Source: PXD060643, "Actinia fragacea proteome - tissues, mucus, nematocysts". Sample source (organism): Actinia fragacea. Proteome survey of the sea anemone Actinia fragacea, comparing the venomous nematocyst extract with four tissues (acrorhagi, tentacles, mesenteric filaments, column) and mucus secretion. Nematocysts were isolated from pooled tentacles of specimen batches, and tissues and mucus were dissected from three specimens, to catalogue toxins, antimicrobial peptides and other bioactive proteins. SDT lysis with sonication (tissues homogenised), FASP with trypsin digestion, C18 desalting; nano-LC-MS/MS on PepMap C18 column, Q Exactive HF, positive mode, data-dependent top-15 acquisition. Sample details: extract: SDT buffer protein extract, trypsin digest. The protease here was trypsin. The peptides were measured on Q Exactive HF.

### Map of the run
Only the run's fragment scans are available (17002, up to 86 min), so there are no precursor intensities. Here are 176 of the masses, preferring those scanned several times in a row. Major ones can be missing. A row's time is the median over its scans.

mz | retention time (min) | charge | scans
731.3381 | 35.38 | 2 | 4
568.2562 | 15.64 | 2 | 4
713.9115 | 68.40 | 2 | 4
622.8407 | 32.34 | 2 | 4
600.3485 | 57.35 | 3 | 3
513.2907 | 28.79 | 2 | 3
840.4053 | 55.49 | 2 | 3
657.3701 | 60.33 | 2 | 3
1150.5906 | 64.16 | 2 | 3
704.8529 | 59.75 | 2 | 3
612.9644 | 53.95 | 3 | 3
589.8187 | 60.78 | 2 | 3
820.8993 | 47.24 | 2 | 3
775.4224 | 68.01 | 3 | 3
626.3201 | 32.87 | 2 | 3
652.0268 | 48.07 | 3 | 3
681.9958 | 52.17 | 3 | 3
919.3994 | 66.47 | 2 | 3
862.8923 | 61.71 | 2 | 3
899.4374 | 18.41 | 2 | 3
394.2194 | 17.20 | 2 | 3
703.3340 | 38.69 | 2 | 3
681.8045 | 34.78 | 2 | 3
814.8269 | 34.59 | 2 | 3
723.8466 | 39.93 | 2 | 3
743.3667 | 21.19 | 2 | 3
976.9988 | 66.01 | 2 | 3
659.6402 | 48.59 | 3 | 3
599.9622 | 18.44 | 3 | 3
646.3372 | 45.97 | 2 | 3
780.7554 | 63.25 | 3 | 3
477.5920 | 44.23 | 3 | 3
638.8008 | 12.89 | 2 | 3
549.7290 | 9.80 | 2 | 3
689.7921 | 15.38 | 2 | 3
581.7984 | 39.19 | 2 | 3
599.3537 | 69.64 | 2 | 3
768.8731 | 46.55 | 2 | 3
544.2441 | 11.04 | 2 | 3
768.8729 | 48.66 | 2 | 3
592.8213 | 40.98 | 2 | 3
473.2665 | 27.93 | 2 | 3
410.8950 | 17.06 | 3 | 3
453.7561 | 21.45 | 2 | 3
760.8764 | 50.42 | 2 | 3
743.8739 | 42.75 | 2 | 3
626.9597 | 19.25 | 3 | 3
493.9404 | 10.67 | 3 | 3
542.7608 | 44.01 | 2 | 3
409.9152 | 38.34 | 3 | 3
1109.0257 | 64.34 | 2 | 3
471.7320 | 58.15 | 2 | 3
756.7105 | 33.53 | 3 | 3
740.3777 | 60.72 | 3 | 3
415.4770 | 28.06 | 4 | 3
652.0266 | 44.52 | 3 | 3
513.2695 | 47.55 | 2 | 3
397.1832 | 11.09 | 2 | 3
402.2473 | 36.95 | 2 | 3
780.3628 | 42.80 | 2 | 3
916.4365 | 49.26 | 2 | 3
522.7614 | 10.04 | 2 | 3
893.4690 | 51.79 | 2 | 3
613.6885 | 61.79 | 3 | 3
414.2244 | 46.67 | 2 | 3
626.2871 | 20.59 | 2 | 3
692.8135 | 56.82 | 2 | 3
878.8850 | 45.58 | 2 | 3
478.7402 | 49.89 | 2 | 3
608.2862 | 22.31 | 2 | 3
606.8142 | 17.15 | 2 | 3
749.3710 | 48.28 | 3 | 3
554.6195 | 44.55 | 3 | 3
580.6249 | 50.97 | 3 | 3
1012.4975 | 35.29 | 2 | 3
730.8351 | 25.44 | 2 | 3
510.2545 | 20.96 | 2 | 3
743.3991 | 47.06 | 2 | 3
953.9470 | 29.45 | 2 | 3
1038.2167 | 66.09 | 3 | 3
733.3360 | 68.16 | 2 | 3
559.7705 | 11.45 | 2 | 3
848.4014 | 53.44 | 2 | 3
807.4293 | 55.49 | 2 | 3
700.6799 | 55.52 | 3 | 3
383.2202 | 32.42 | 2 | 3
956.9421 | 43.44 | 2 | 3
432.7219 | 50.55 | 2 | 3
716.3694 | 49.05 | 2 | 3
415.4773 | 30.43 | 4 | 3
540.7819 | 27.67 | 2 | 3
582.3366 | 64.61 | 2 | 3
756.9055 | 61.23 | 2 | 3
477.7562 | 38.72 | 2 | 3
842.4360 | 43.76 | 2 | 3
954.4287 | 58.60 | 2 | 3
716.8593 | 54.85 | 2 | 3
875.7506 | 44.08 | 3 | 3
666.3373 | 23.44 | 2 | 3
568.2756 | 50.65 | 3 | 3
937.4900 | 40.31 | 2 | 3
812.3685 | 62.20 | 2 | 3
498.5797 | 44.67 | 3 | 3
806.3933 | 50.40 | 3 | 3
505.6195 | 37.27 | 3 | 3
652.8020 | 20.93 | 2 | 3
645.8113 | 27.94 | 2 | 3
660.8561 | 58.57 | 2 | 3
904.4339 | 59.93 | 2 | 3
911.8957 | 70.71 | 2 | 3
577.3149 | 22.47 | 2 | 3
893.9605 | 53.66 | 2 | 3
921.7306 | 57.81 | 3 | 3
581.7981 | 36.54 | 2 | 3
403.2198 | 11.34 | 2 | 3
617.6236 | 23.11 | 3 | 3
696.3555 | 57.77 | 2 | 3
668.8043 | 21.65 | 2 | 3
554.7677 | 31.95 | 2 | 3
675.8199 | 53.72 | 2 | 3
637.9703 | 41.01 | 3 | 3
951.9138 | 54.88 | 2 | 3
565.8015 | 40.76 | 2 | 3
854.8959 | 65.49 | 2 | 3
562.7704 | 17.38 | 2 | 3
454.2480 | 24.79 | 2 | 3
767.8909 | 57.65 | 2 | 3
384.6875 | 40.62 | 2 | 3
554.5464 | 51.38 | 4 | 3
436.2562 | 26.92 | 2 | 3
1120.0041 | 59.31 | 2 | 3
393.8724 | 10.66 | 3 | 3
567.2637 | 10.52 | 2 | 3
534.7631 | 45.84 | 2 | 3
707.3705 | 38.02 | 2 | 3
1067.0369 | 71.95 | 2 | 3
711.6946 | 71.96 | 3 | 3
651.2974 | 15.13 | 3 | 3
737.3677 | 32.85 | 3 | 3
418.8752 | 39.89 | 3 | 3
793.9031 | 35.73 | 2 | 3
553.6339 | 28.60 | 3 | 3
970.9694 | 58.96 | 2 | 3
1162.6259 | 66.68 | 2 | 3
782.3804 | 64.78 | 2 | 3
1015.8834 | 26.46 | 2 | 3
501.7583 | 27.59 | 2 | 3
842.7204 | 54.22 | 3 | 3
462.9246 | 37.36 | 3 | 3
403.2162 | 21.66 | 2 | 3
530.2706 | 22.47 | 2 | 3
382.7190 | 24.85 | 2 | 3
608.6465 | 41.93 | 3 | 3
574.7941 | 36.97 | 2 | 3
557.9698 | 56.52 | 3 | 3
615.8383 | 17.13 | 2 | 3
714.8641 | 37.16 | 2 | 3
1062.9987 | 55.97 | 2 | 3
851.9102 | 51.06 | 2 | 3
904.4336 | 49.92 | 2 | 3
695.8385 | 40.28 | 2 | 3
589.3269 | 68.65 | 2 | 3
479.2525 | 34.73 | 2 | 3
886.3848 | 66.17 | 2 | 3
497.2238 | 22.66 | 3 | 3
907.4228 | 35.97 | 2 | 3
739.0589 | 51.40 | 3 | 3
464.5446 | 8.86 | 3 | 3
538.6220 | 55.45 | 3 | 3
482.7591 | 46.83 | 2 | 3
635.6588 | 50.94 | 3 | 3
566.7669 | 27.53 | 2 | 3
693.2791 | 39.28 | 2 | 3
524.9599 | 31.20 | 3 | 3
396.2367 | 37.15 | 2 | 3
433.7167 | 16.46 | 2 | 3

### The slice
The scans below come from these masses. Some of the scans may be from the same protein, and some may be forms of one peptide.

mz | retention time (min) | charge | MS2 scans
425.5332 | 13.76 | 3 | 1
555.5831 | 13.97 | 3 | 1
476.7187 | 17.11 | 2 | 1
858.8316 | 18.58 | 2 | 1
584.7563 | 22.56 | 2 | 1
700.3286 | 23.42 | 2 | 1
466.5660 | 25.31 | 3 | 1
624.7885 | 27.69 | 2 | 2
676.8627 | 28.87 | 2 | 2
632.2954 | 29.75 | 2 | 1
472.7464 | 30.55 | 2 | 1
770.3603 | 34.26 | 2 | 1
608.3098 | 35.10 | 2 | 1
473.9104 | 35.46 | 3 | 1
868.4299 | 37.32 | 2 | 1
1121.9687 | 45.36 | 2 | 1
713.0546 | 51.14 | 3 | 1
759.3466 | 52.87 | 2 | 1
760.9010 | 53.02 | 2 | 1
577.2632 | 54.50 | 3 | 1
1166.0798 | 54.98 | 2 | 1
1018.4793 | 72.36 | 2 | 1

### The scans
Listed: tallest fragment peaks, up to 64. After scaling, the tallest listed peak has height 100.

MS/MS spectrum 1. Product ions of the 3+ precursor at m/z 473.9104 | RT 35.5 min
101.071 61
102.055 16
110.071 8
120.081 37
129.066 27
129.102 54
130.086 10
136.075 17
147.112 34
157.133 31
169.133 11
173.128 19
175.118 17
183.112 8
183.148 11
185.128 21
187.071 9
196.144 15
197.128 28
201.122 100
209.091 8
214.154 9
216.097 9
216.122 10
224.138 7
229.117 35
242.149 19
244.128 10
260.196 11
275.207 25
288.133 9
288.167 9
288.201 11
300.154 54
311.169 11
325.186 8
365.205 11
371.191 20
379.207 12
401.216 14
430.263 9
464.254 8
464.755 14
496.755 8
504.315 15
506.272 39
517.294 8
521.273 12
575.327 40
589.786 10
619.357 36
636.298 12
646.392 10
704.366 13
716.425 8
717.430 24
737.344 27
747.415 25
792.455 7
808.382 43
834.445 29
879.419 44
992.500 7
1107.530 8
What each peak is: nothing assigned
Leading candidate: unknown

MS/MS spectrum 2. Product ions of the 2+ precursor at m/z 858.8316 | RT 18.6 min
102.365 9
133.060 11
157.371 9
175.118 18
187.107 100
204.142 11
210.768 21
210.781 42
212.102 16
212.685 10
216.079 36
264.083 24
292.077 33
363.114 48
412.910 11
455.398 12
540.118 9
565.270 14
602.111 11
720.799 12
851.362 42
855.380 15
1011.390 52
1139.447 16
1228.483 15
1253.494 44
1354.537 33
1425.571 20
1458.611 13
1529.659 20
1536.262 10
What each peak is:
175.118 → y1
565.270 → y5
851.362 → y8
1011.390 → y9
1139.447 → y10
1253.494 → y11
1354.537 → y12
1425.571 → y13
292.077 → b2
363.114 → b3
264.083 → a2
Leading candidate: C[+57.0215]MATNQC[+57.0215]GNDMTSAR
Match probability: 99%
Other possibilities: n/a

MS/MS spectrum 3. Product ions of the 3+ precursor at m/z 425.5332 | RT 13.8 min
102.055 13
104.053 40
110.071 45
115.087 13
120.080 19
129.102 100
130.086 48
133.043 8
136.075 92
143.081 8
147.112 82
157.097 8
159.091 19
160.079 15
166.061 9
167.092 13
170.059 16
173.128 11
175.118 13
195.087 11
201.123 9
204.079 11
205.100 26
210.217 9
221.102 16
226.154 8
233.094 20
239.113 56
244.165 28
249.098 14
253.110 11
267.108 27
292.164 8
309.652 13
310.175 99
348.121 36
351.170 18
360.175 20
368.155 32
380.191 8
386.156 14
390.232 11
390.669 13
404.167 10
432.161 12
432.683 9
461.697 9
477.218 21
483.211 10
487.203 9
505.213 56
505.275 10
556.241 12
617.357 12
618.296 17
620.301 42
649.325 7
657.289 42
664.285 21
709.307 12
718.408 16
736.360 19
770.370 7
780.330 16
What each peak is:
147.112 → y1
310.175 → y2
556.241 → y4
657.289 → y5
770.370 → y6
239.113 → b2
368.155 → b3
505.213 → b4
253.110 → b4++
618.296 → b5
309.652 → b5++
360.175 → b6++
483.211 → b8++
129.102 → y1-H2O
130.086 → y1-NH3
292.164 → y2-H2O
221.102 → b2-H2O
487.203 → b4-H2O
351.170 → b6-H2O++
477.218 → a4
205.100 → int(TM-CO)
233.094 → int(TM)
249.098 → int(HE-H2O)
267.108 → int(HE)
348.121 → int(TMD)
380.191 → int(EHI)
386.156 → int(HEH-H2O)
404.167 → int(HEH)
102.055 → immonium E
104.053 → immonium M
110.071 → immonium H
136.075 → immonium Y
Leading candidate: THEHITMDYK
Match probability: 99%
Other possibilities: n/a

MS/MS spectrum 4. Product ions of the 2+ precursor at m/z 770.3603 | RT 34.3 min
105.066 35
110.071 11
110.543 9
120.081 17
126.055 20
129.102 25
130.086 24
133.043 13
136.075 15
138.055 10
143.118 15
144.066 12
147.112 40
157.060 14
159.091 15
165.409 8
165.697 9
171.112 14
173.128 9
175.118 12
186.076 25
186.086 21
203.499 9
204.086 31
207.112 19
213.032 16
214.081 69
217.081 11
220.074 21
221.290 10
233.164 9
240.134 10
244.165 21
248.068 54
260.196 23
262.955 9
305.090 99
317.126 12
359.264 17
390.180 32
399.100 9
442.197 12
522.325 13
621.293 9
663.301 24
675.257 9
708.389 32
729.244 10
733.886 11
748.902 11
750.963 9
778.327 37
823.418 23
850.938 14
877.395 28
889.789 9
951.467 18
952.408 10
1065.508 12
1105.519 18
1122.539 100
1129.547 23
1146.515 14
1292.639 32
What each peak is:
147.112 → y1
260.196 → y2
359.264 → y3
522.325 → y4
708.389 → y6
823.418 → y7
951.467 → y8
1065.508 → y9
1122.539 → y10
1292.639 → y12
248.068 → b2
305.090 → b3
129.102 → y1-H2O
130.086 → y1-NH3
1105.519 → y10-NH3
220.074 → a2
143.118 → int(GI-CO)
171.112 → int(GI)
133.043 → immonium C(cam)
136.075 → immonium Y
Leading candidate: SC[+57.0215]GIGNQDGEYVIK
Match probability: 99%
Other possibilities: n/a

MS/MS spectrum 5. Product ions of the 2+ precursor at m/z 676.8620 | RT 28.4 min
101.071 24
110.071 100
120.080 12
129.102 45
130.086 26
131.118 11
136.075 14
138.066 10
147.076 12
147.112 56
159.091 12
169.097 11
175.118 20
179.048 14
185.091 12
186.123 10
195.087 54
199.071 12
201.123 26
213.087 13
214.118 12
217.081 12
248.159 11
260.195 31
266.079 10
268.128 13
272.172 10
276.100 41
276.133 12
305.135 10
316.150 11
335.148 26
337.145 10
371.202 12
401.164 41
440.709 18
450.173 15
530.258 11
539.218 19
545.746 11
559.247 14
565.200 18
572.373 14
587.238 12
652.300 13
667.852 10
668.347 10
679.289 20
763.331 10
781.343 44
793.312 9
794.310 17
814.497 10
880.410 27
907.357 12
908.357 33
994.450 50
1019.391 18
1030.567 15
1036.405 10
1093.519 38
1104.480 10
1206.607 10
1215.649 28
What each peak is: nothing assigned
Leading candidate: none found

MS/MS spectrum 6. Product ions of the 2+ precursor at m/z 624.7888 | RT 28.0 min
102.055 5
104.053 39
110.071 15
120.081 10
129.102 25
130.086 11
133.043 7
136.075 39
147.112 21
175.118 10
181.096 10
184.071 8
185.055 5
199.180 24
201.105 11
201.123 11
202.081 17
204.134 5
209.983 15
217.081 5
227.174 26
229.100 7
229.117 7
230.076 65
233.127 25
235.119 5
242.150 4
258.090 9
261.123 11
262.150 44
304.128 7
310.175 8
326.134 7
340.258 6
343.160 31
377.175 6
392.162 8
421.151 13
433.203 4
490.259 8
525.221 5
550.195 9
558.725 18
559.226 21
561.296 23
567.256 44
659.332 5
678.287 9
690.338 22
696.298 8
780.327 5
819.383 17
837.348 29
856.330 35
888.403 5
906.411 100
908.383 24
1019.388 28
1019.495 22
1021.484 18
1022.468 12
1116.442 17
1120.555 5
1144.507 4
What each peak is:
147.112 → y1
561.296 → y4
690.338 → y5
819.383 → y6
129.102 → y1-H2O
130.086 → y1-NH3
102.055 → immonium E
Leading candidate: KGDEEEEERK
Match probability: 80%
Other possibilities: something else (20%)

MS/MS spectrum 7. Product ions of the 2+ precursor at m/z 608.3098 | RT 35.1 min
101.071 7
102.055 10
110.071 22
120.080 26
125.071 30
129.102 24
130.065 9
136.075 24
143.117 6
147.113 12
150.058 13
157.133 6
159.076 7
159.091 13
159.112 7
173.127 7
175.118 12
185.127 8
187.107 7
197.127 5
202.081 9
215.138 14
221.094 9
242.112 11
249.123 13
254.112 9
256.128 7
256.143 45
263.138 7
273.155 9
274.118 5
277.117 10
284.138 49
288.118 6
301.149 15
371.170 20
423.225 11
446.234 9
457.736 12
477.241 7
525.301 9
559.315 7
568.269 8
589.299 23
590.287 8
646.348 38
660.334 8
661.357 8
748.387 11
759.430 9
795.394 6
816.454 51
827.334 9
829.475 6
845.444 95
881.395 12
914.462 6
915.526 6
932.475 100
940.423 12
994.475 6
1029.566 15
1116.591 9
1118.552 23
What each peak is:
175.118 → y1
477.241 → y4
661.357 → y6
748.387 → y7
845.444 → y8
423.225 → y8++
932.475 → y9
1118.552 → y10
284.138 → b2
371.170 → b3
914.462 → y9-H2O
457.736 → y9-H2O++
256.143 → a2
157.133 → int(AL-CO)
159.076 → int(SA)
185.127 → int(AL)
256.128 → int(PSA)
274.118 → int(WS)
159.091 → immonium W
Leading candidate: PWSPSALSTNR
Match probability: 99%
Other possibilities: n/a

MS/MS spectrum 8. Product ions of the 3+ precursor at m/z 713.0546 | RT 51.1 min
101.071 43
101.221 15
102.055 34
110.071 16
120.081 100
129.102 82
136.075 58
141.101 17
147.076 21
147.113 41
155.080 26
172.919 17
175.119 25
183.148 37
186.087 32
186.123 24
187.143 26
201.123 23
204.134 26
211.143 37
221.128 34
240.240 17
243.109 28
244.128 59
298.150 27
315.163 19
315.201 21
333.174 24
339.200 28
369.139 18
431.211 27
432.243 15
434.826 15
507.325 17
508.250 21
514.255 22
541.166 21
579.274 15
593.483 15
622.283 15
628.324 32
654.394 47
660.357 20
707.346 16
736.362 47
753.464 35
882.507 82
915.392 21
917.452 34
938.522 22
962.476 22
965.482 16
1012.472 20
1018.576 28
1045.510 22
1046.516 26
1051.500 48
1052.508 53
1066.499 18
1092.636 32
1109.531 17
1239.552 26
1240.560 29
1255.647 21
What each peak is:
147.113 → y1
204.134 → y2
333.174 → y3
432.243 → y4
660.357 → y6
917.452 → y8
1045.510 → y9
1255.647 → y11
628.324 → y11++
507.325 → b5
654.394 → b6
753.464 → b7
882.507 → b8
1092.636 → b10
129.102 → y1-H2O
186.123 → y2-H2O
315.163 → y3-H2O
514.255 → y9-H2O++
339.200 → int(PLQ)
101.071 → immonium Q
102.055 → immonium E
120.081 → immonium F
1046.516 → y9 13C
Leading candidate: KPAPLFVEPLQEQEVVEGK
Match probability: 99%
Other possibilities: n/a

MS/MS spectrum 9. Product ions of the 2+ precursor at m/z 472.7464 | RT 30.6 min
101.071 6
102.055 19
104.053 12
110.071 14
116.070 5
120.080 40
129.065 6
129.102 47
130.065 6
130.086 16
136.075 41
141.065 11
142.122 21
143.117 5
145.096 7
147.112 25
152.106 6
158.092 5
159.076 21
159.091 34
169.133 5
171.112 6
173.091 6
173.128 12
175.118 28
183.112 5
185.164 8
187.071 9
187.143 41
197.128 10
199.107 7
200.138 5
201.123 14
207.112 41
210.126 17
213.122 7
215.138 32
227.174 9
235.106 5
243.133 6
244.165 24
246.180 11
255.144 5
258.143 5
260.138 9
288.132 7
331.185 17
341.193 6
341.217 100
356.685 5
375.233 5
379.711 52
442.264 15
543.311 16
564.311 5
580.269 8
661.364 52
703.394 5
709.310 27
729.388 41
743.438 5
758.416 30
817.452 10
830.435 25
What each peak is:
175.118 → y1
564.311 → y4
661.364 → y5
331.185 → y5++
758.416 → y6
379.711 → y6++
187.071 → b2
158.092 → y1-NH3
159.076 → a2
102.055 → immonium E
120.080 → immonium F
Leading candidate: GEPPEFIR
Match probability: 65%
Other possibilities: something else (35%)

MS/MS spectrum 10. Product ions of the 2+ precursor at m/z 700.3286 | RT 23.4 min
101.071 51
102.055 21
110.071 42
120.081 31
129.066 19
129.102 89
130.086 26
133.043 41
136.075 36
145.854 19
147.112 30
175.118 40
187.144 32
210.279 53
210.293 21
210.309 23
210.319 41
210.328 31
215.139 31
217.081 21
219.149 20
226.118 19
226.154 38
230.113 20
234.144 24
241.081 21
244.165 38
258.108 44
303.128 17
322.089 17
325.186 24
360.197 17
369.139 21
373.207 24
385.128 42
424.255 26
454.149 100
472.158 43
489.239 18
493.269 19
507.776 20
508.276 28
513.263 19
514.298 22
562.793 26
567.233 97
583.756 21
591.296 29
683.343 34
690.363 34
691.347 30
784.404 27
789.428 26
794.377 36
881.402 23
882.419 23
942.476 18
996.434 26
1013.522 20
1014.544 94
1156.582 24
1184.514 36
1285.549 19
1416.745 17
What each peak is:
175.118 → y1
360.197 → y3
489.239 → y4
794.377 → y7
881.402 → y8
996.434 → y9
1184.514 → y11
1285.549 → y12
215.139 → b2
583.756 → y11-H2O++
187.144 → a2
102.055 → immonium E
120.081 → immonium F
Leading candidate: ITSTDSSAFEANR at M+1
Match probability: 99%
Other possibilities: n/a

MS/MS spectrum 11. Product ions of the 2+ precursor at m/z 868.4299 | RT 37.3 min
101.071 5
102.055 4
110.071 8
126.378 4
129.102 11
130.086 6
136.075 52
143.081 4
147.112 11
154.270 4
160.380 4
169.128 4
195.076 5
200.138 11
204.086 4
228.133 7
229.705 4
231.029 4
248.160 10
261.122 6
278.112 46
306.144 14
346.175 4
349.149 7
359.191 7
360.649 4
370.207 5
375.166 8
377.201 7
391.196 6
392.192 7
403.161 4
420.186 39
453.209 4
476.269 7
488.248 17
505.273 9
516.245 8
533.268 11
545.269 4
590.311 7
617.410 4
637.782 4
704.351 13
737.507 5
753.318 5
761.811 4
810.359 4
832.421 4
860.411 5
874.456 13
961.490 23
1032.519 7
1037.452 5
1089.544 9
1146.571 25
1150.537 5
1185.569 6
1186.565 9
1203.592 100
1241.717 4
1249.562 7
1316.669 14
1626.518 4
What each peak is:
147.112 → y1
248.160 → y2
377.201 → y3
476.269 → y4
590.311 → y5
704.351 → y6
874.456 → y8
961.490 → y9
1089.544 → y11
1203.592 → y13
1316.669 → y14
143.081 → b2
306.144 → b3
420.186 → b4
533.268 → b5
1032.519 → b12
129.102 → y1-H2O
130.086 → y1-NH3
359.191 → y3-H2O
1185.569 → y13-H2O
1186.565 → y13-NH3
403.161 → b4-NH3
516.245 → b5-NH3
392.192 → a4
505.273 → a5
200.138 → int(NI-CO)
228.133 → int(NI)
278.112 → int(YN)
349.149 → int(AYN)
391.196 → int(YNI)
102.055 → immonium E
136.075 → immonium Y
Leading candidate: AAYNIGGGASGLNNVETK
Match probability: 90%
Other possibilities: n/a

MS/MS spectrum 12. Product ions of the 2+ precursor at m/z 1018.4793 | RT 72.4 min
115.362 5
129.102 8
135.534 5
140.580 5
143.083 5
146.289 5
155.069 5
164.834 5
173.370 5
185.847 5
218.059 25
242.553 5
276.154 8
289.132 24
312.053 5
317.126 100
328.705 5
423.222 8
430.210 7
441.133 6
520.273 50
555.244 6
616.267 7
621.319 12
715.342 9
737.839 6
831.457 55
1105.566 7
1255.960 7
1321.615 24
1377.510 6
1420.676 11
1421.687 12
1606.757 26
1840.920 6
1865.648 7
What each peak is:
276.154 → y2
423.222 → y3
520.273 → y4
621.319 → y5
831.457 → y7
1321.615 → y11
1420.676 → y12
1606.757 → y14
218.059 → b2
317.126 → b3
430.210 → b4
616.267 → b6
715.342 → b7
129.102 → y1-H2O
289.132 → a3
1421.687 → y12 13C
Leading candidate: C[+57.0215]GVIGEVGC[+57.0215]SWPLTPFEK
Match probability: 90%
Other possibilities: n/a

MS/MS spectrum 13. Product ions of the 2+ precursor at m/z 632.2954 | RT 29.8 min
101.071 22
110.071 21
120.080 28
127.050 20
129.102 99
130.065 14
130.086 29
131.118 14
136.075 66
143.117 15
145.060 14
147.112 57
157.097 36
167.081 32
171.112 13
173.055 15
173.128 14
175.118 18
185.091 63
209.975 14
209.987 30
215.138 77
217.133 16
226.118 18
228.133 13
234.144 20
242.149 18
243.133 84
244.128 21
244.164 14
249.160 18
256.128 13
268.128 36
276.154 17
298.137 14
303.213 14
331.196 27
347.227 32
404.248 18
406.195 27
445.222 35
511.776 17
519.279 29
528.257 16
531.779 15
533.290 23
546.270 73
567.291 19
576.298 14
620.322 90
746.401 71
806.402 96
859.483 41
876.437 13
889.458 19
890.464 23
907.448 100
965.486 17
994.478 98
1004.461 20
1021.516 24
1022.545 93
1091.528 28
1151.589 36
What each peak is:
147.112 → y1
347.227 → y3
533.290 → y5
620.322 → y6
806.402 → y7
907.448 → y8
994.478 → y9
1091.528 → y10
546.270 → y10++
173.055 → b2
129.102 → y1-H2O
130.086 → y1-NH3
445.222 → y4-NH3
145.060 → a2
Leading candidate: GDPSTWSADTVK
Match probability: 99%
Other possibilities: n/a

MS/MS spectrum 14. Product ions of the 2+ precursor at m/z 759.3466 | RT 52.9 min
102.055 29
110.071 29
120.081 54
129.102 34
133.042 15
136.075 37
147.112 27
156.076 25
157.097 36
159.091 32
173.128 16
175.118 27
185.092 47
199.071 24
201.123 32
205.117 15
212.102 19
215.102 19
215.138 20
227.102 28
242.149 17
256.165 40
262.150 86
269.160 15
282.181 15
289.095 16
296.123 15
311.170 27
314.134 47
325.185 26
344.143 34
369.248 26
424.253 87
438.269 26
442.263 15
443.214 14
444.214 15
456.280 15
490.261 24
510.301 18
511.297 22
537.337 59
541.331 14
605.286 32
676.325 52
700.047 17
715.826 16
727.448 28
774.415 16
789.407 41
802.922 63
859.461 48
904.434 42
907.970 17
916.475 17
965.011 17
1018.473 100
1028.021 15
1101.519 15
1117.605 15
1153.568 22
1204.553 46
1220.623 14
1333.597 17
What each peak is:
175.118 → y1
262.150 → y2
490.261 → y4
605.286 → y5
676.325 → y6
789.407 → y7
904.434 → y8
1018.473 → y9
1204.553 → y10
1333.597 → y11
715.826 → y12++
185.092 → b2
314.134 → b3
296.123 → b3-H2O
157.097 → a2
344.143 → int(DID)
102.055 → immonium E
159.091 → immonium W
Leading candidate: SPEWNDLADIDSR
Match probability: 99%
Other possibilities: n/a

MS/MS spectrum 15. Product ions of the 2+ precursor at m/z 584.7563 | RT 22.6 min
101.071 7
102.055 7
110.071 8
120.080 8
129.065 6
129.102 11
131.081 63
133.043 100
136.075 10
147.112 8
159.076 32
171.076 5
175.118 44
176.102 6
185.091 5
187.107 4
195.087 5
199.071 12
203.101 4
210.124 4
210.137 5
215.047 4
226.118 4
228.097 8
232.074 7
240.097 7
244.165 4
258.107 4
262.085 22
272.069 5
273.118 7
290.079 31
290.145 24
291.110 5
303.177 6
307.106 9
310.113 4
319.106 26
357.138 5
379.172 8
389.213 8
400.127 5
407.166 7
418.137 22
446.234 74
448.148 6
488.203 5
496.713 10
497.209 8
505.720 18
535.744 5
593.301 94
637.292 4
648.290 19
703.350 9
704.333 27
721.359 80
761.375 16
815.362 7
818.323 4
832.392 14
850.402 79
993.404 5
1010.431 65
What each peak is:
175.118 → y1
290.145 → y2
389.213 → y3
446.234 → y4
593.301 → y5
721.359 → y6
850.402 → y7
1010.431 → y8
505.720 → y8++
159.076 → b2
319.106 → b3
448.148 → b4
273.118 → y2-NH3
703.350 → y6-H2O
704.333 → y6-NH3
832.392 → y7-H2O
993.404 → y8-NH3
496.713 → y8-H2O++
497.209 → y8-NH3++
131.081 → a2
291.110 → a3
232.074 → int(AC[+57.0215])
240.097 → int(EQ-H2O)
258.107 → int(EQ)
262.085 → int(C[+57.0215]E-CO)
272.069 → int(C[+57.0215]E-H2O)
290.079 → int(C[+57.0215]E)
400.127 → int(C[+57.0215]EQ-H2O)
418.137 → int(C[+57.0215]EQ)
101.071 → immonium Q
102.055 → immonium E
120.080 → immonium F
133.043 → immonium C(cam)
Leading candidate: SAC[+57.0215]EQFGVDR
Match probability: 99%
Other possibilities: n/a

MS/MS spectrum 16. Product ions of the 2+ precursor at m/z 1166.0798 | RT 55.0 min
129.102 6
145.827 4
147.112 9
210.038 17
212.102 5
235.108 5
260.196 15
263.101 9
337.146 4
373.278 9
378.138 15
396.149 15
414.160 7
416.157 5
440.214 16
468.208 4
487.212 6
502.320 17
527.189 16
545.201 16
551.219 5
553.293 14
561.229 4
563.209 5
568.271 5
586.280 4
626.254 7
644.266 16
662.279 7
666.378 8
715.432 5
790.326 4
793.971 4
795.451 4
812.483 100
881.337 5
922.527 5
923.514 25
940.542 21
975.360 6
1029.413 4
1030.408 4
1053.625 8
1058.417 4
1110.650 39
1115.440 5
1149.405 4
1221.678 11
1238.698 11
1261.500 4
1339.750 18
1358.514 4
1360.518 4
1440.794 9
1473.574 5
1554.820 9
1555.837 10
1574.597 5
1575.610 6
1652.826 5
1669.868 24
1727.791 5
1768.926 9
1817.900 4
What each peak is:
147.112 → y1
260.196 → y2
373.278 → y3
502.320 → y4
715.432 → y6
812.483 → y7
940.542 → y8
1053.625 → y9
1110.650 → y10
1238.698 → y11
1339.750 → y12
1440.794 → y13
1669.868 → y15
1768.926 → y16
563.209 → b6
662.279 → b7
129.102 → y1-H2O
795.451 → y7-NH3
922.527 → y8-H2O
923.514 → y8-NH3
1221.678 → y11-NH3
1652.826 → y15-NH3
414.160 → b5-H2O
545.201 → b6-H2O
644.266 → b7-H2O
975.360 → b10-NH3
1261.500 → b13-NH3
212.102 → int(PN)
440.214 → int(PNVE)
553.293 → int(PNVEI)
666.378 → int(PNVEIL)
Leading candidate: EGGSTMVDNTTQGIQPNVEILK
Match probability: 99%
Other possibilities: n/a

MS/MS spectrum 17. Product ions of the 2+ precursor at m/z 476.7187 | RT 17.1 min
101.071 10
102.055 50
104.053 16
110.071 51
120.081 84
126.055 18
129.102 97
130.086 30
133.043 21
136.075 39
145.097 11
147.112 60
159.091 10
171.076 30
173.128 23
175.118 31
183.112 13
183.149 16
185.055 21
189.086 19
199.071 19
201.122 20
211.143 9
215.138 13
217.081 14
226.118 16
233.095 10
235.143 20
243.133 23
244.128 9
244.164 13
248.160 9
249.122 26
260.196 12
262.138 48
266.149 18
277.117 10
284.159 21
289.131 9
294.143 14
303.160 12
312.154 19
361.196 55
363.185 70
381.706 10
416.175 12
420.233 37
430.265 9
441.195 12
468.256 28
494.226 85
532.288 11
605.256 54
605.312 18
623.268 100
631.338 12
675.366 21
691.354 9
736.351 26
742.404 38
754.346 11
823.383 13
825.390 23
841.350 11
What each peak is:
147.112 → y1
262.138 → y2
363.185 → y3
494.226 → y4
623.268 → y5
736.351 → y6
823.383 → y7
217.081 → b2
129.102 → y1-H2O
130.086 → y1-NH3
244.128 → y2-H2O
605.256 → y5-H2O
199.071 → b2-H2O
312.154 → b3-H2O
441.195 → b4-H2O
102.055 → a1
189.086 → a2
104.053 → immonium M
Leading candidate: ESIEMTDK
Match probability: 99%
Other possibilities: n/a

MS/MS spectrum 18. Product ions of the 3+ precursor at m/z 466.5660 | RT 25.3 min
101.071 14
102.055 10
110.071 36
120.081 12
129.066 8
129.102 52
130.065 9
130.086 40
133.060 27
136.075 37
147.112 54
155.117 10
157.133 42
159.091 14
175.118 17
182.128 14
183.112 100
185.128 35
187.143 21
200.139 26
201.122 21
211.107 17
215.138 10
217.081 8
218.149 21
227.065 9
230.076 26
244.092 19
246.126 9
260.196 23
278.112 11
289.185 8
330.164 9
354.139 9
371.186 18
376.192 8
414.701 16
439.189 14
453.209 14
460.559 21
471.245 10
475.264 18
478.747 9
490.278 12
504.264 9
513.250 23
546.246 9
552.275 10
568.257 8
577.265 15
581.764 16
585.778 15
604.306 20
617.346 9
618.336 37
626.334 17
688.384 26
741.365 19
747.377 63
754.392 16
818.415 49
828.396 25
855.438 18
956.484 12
What each peak is:
147.112 → y1
218.149 → y2
289.185 → y3
475.264 → y4
604.306 → y5
741.365 → y6
371.186 → y6++
828.396 → y7
414.701 → y7++
471.245 → y8++
585.778 → y10++
129.102 → y1-H2O
130.086 → y1-NH3
201.122 → y2-NH3
577.265 → y10-NH3++
211.107 → b2-NH3
439.189 → b4-H2O
552.275 → b5-H2O
453.209 → b8-H2O++
546.246 → b9-H2O++
581.764 → b10-H2O++
101.071 → a1
200.139 → a2
460.559 → parent-H2O+++
354.139 → int(SHE)
102.055 → immonium E
110.071 → immonium H
159.091 → immonium W
Leading candidate: QVDNLSHEWAAK
Match probability: 99%
Other possibilities: n/a

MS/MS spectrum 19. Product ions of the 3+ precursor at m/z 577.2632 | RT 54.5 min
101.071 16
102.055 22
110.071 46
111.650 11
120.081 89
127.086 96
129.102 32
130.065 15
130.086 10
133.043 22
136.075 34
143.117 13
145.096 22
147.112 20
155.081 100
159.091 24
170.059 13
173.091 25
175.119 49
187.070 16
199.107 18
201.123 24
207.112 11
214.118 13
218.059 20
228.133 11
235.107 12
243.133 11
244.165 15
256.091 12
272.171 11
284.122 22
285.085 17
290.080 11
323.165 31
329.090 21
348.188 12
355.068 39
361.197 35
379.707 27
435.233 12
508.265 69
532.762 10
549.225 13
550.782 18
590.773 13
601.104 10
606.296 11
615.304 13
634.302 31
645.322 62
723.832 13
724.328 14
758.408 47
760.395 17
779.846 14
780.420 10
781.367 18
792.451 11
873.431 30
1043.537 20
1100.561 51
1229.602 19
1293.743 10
What each peak is:
175.119 → y1
361.197 → y2
508.265 → y3
645.322 → y4
323.165 → y4++
758.408 → y5
379.707 → y5++
873.431 → y6
1043.537 → y8
1100.561 → y9
550.782 → y9++
1229.602 → y10
615.304 → y10++
723.832 → y12++
155.081 → b2
284.122 → b3
606.296 → y10-H2O++
127.086 → a2
187.070 → int(EG)
218.059 → int(GC[+57.0215])
228.133 → int(GGL)
290.080 → int(C[+57.0215]E)
102.055 → immonium E
110.071 → immonium H
120.081 → immonium F
133.043 → immonium C(cam)
159.091 → immonium W
724.328 → y12++ 13C
Leading candidate: GPEGC[+57.0215]EGGLDLHFWR
Match probability: 99%
Other possibilities: n/a

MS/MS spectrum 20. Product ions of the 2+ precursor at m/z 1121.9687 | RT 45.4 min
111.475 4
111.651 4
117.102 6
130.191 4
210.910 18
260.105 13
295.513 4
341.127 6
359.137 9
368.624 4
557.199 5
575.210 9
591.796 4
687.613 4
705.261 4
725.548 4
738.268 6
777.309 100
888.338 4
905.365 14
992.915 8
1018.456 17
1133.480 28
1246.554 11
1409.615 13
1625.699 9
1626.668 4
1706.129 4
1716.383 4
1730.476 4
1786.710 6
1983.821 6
What each peak is:
777.309 → y6
905.365 → y7
1018.456 → y8
1133.480 → y9
1246.554 → y10
1409.615 → y11
1625.699 → y13
1983.821 → y16
260.105 → b2
705.261 → b6
888.338 → y7-NH3
341.127 → int(C[+57.0215]PT-H2O)
359.137 → int(C[+57.0215]PT)
575.210 → int(PTC[+57.0215]SE)
738.268 → int(PTC[+57.0215]SEY)
Leading candidate: VC[+57.0215]PTC[+57.0215]SEYLDLQPGQC[+57.0215]C[+57.0215]R
Match probability: 99%
Other possibilities: n/a

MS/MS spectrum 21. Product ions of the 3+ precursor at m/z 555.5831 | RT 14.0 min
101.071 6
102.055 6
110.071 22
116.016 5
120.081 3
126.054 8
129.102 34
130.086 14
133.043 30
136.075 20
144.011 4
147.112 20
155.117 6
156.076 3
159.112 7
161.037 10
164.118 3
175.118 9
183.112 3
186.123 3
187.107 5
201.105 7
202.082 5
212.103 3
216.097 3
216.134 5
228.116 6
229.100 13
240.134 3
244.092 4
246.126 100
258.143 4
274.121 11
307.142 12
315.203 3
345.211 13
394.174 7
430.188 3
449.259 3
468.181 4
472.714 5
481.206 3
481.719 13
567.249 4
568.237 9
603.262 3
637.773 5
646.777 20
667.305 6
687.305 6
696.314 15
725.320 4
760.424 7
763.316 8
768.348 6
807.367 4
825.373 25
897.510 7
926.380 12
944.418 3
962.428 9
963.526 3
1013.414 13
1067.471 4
What each peak is:
147.112 → y1
307.142 → y2
394.174 → y3
481.206 → y4
568.237 → y5
667.305 → y6
768.348 → y7
825.373 → y8
962.428 → y9
481.719 → y9++
603.262 → y11++
646.777 → y12++
696.314 → y13++
274.121 → b2
129.102 → y1-H2O
130.086 → y1-NH3
807.367 → y8-H2O
944.418 → y9-H2O
472.714 → y9-H2O++
637.773 → y12-H2O++
687.305 → y13-H2O++
133.043 → a1
246.126 → a2
159.112 → int(VS-CO)
187.107 → int(VS)
202.082 → int(SN)
216.097 → int(NE-CO)
240.134 → int(GTV-H2O)
244.092 → int(NE)
258.143 → int(GTV)
430.188 → int(VSNE)
468.181 → int(SNEH)
102.055 → immonium E
110.071 → immonium H
Leading candidate: C[+57.0215]IVSNEHGTVSSSC[+57.0215]K
Match probability: 99%
Other possibilities: n/a

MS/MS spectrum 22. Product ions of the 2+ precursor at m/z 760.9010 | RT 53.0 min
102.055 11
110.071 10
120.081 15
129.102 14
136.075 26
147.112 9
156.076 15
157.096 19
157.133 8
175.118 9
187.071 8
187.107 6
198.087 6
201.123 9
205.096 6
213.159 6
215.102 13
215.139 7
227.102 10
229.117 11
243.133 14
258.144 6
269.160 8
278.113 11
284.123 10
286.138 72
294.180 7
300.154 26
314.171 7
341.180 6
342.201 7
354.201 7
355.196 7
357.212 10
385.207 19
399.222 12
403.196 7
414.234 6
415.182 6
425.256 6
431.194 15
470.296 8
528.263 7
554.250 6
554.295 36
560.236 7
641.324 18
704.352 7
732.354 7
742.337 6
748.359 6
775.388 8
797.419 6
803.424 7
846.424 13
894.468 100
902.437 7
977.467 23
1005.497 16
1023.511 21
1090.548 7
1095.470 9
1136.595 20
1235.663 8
What each peak is: nothing assigned
Leading candidate: unknown

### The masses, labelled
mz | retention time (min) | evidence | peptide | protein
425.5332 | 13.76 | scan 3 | THEHITMDYK | Phosphotriesterase-related protein-like (A0A6P8H7Q8)
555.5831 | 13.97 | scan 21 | C[+57.0215]IVSNEHGTVSSSC[+57.0215]K | Titin-like isoform X3 (A0A6P8HDK5)
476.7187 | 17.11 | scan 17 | ESIEMTDK | Lipoxygenase homology domain-containing protein 1-like (A0A6P8J4E4)
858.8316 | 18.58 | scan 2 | C[+57.0215]MATNQC[+57.0215]GNDMTSAR | Titin-like isoform X3 (A0A6P8HDK5)
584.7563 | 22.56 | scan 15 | SAC[+57.0215]EQFGVDR | Myophilin-like isoform X1 (A0A6P8IMJ4)
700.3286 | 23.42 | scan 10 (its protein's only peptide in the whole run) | ITSTDSSAFEANR at M+1 | Uncharacterized protein LOC116308063 (A0A6P8J921) (rests on one peptide)
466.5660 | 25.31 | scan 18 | QVDNLSHEWAAK | Citrate synthase (A0A6P8HZ75)
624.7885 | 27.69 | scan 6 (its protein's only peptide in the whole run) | KGDEEEEERK (uncertain) | Uncharacterized protein LOC116308968 (A0A6P8J6E8), if the peptide is right (rests on one peptide)
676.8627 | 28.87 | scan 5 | no label | -
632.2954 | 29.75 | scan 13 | GDPSTWSADTVK | Uncharacterized protein LOC116305227 (A0A6P8IVF0)
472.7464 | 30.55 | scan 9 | GEPPEFIR (uncertain) | Titin-like isoform X3 (A0A6P8HDK5), if the peptide is right
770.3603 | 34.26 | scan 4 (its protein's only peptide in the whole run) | SC[+57.0215]GIGNQDGEYVIK | Uncharacterized protein LOC116306372 (A0A6P8IYN0) (rests on one peptide)
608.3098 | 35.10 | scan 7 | PWSPSALSTNR | F-actin-uncapping protein LRRC16A-like isoform X1 (A0A6P8I388)
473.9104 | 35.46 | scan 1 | no label | -
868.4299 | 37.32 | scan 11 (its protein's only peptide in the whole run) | AAYNIGGGASGLNNVETK | Uncharacterized skeletal organic matrix protein 5-like (A0A6P8IS24) (rests on one peptide)
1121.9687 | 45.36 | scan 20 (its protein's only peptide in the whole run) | VC[+57.0215]PTC[+57.0215]SEYLDLQPGQC[+57.0215]C[+57.0215]R | Uncharacterized protein LOC116296511 (A0A6P8HYL2) (rests on one peptide)
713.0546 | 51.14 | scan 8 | KPAPLFVEPLQEQEVVEGK | Titin-like isoform X3 (A0A6P8HDK5)
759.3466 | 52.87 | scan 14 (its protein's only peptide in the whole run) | SPEWNDLADIDSR | FGFR1 oncogene partner-like isoform X1 (A0A6P8HZI7) (rests on one peptide)
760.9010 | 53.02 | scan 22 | no label | -
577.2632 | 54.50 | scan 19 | GPEGC[+57.0215]EGGLDLHFWR | Testin-like isoform X1 (A0A6P8IH80)
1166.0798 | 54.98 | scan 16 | EGGSTMVDNTTQGIQPNVEILK | Phosphotriesterase-related protein-like (A0A6P8H7Q8)
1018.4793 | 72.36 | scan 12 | C[+57.0215]GVIGEVGC[+57.0215]SWPLTPFEK | Phosphotriesterase-related protein-like (A0A6P8H7Q8)

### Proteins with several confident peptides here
- Scans 2, 8 and 21: 3 peptides of Titin-like isoform X3 (LOC116288075, A0A6P8HDK5, Actinia tenebrosa). These scans cover residues 8431-8445, 11212-11230 and 12208-12222 of its 15255 residues. Scan 9 may belong here too.
- Scans 3, 12 and 16: 3 peptides of Phosphotriesterase-related protein-like (LOC116288814, A0A6P8H7Q8, Actinia tenebrosa). These scans cover residues 23-32, 91-112 and 165-182 of its 350 residues.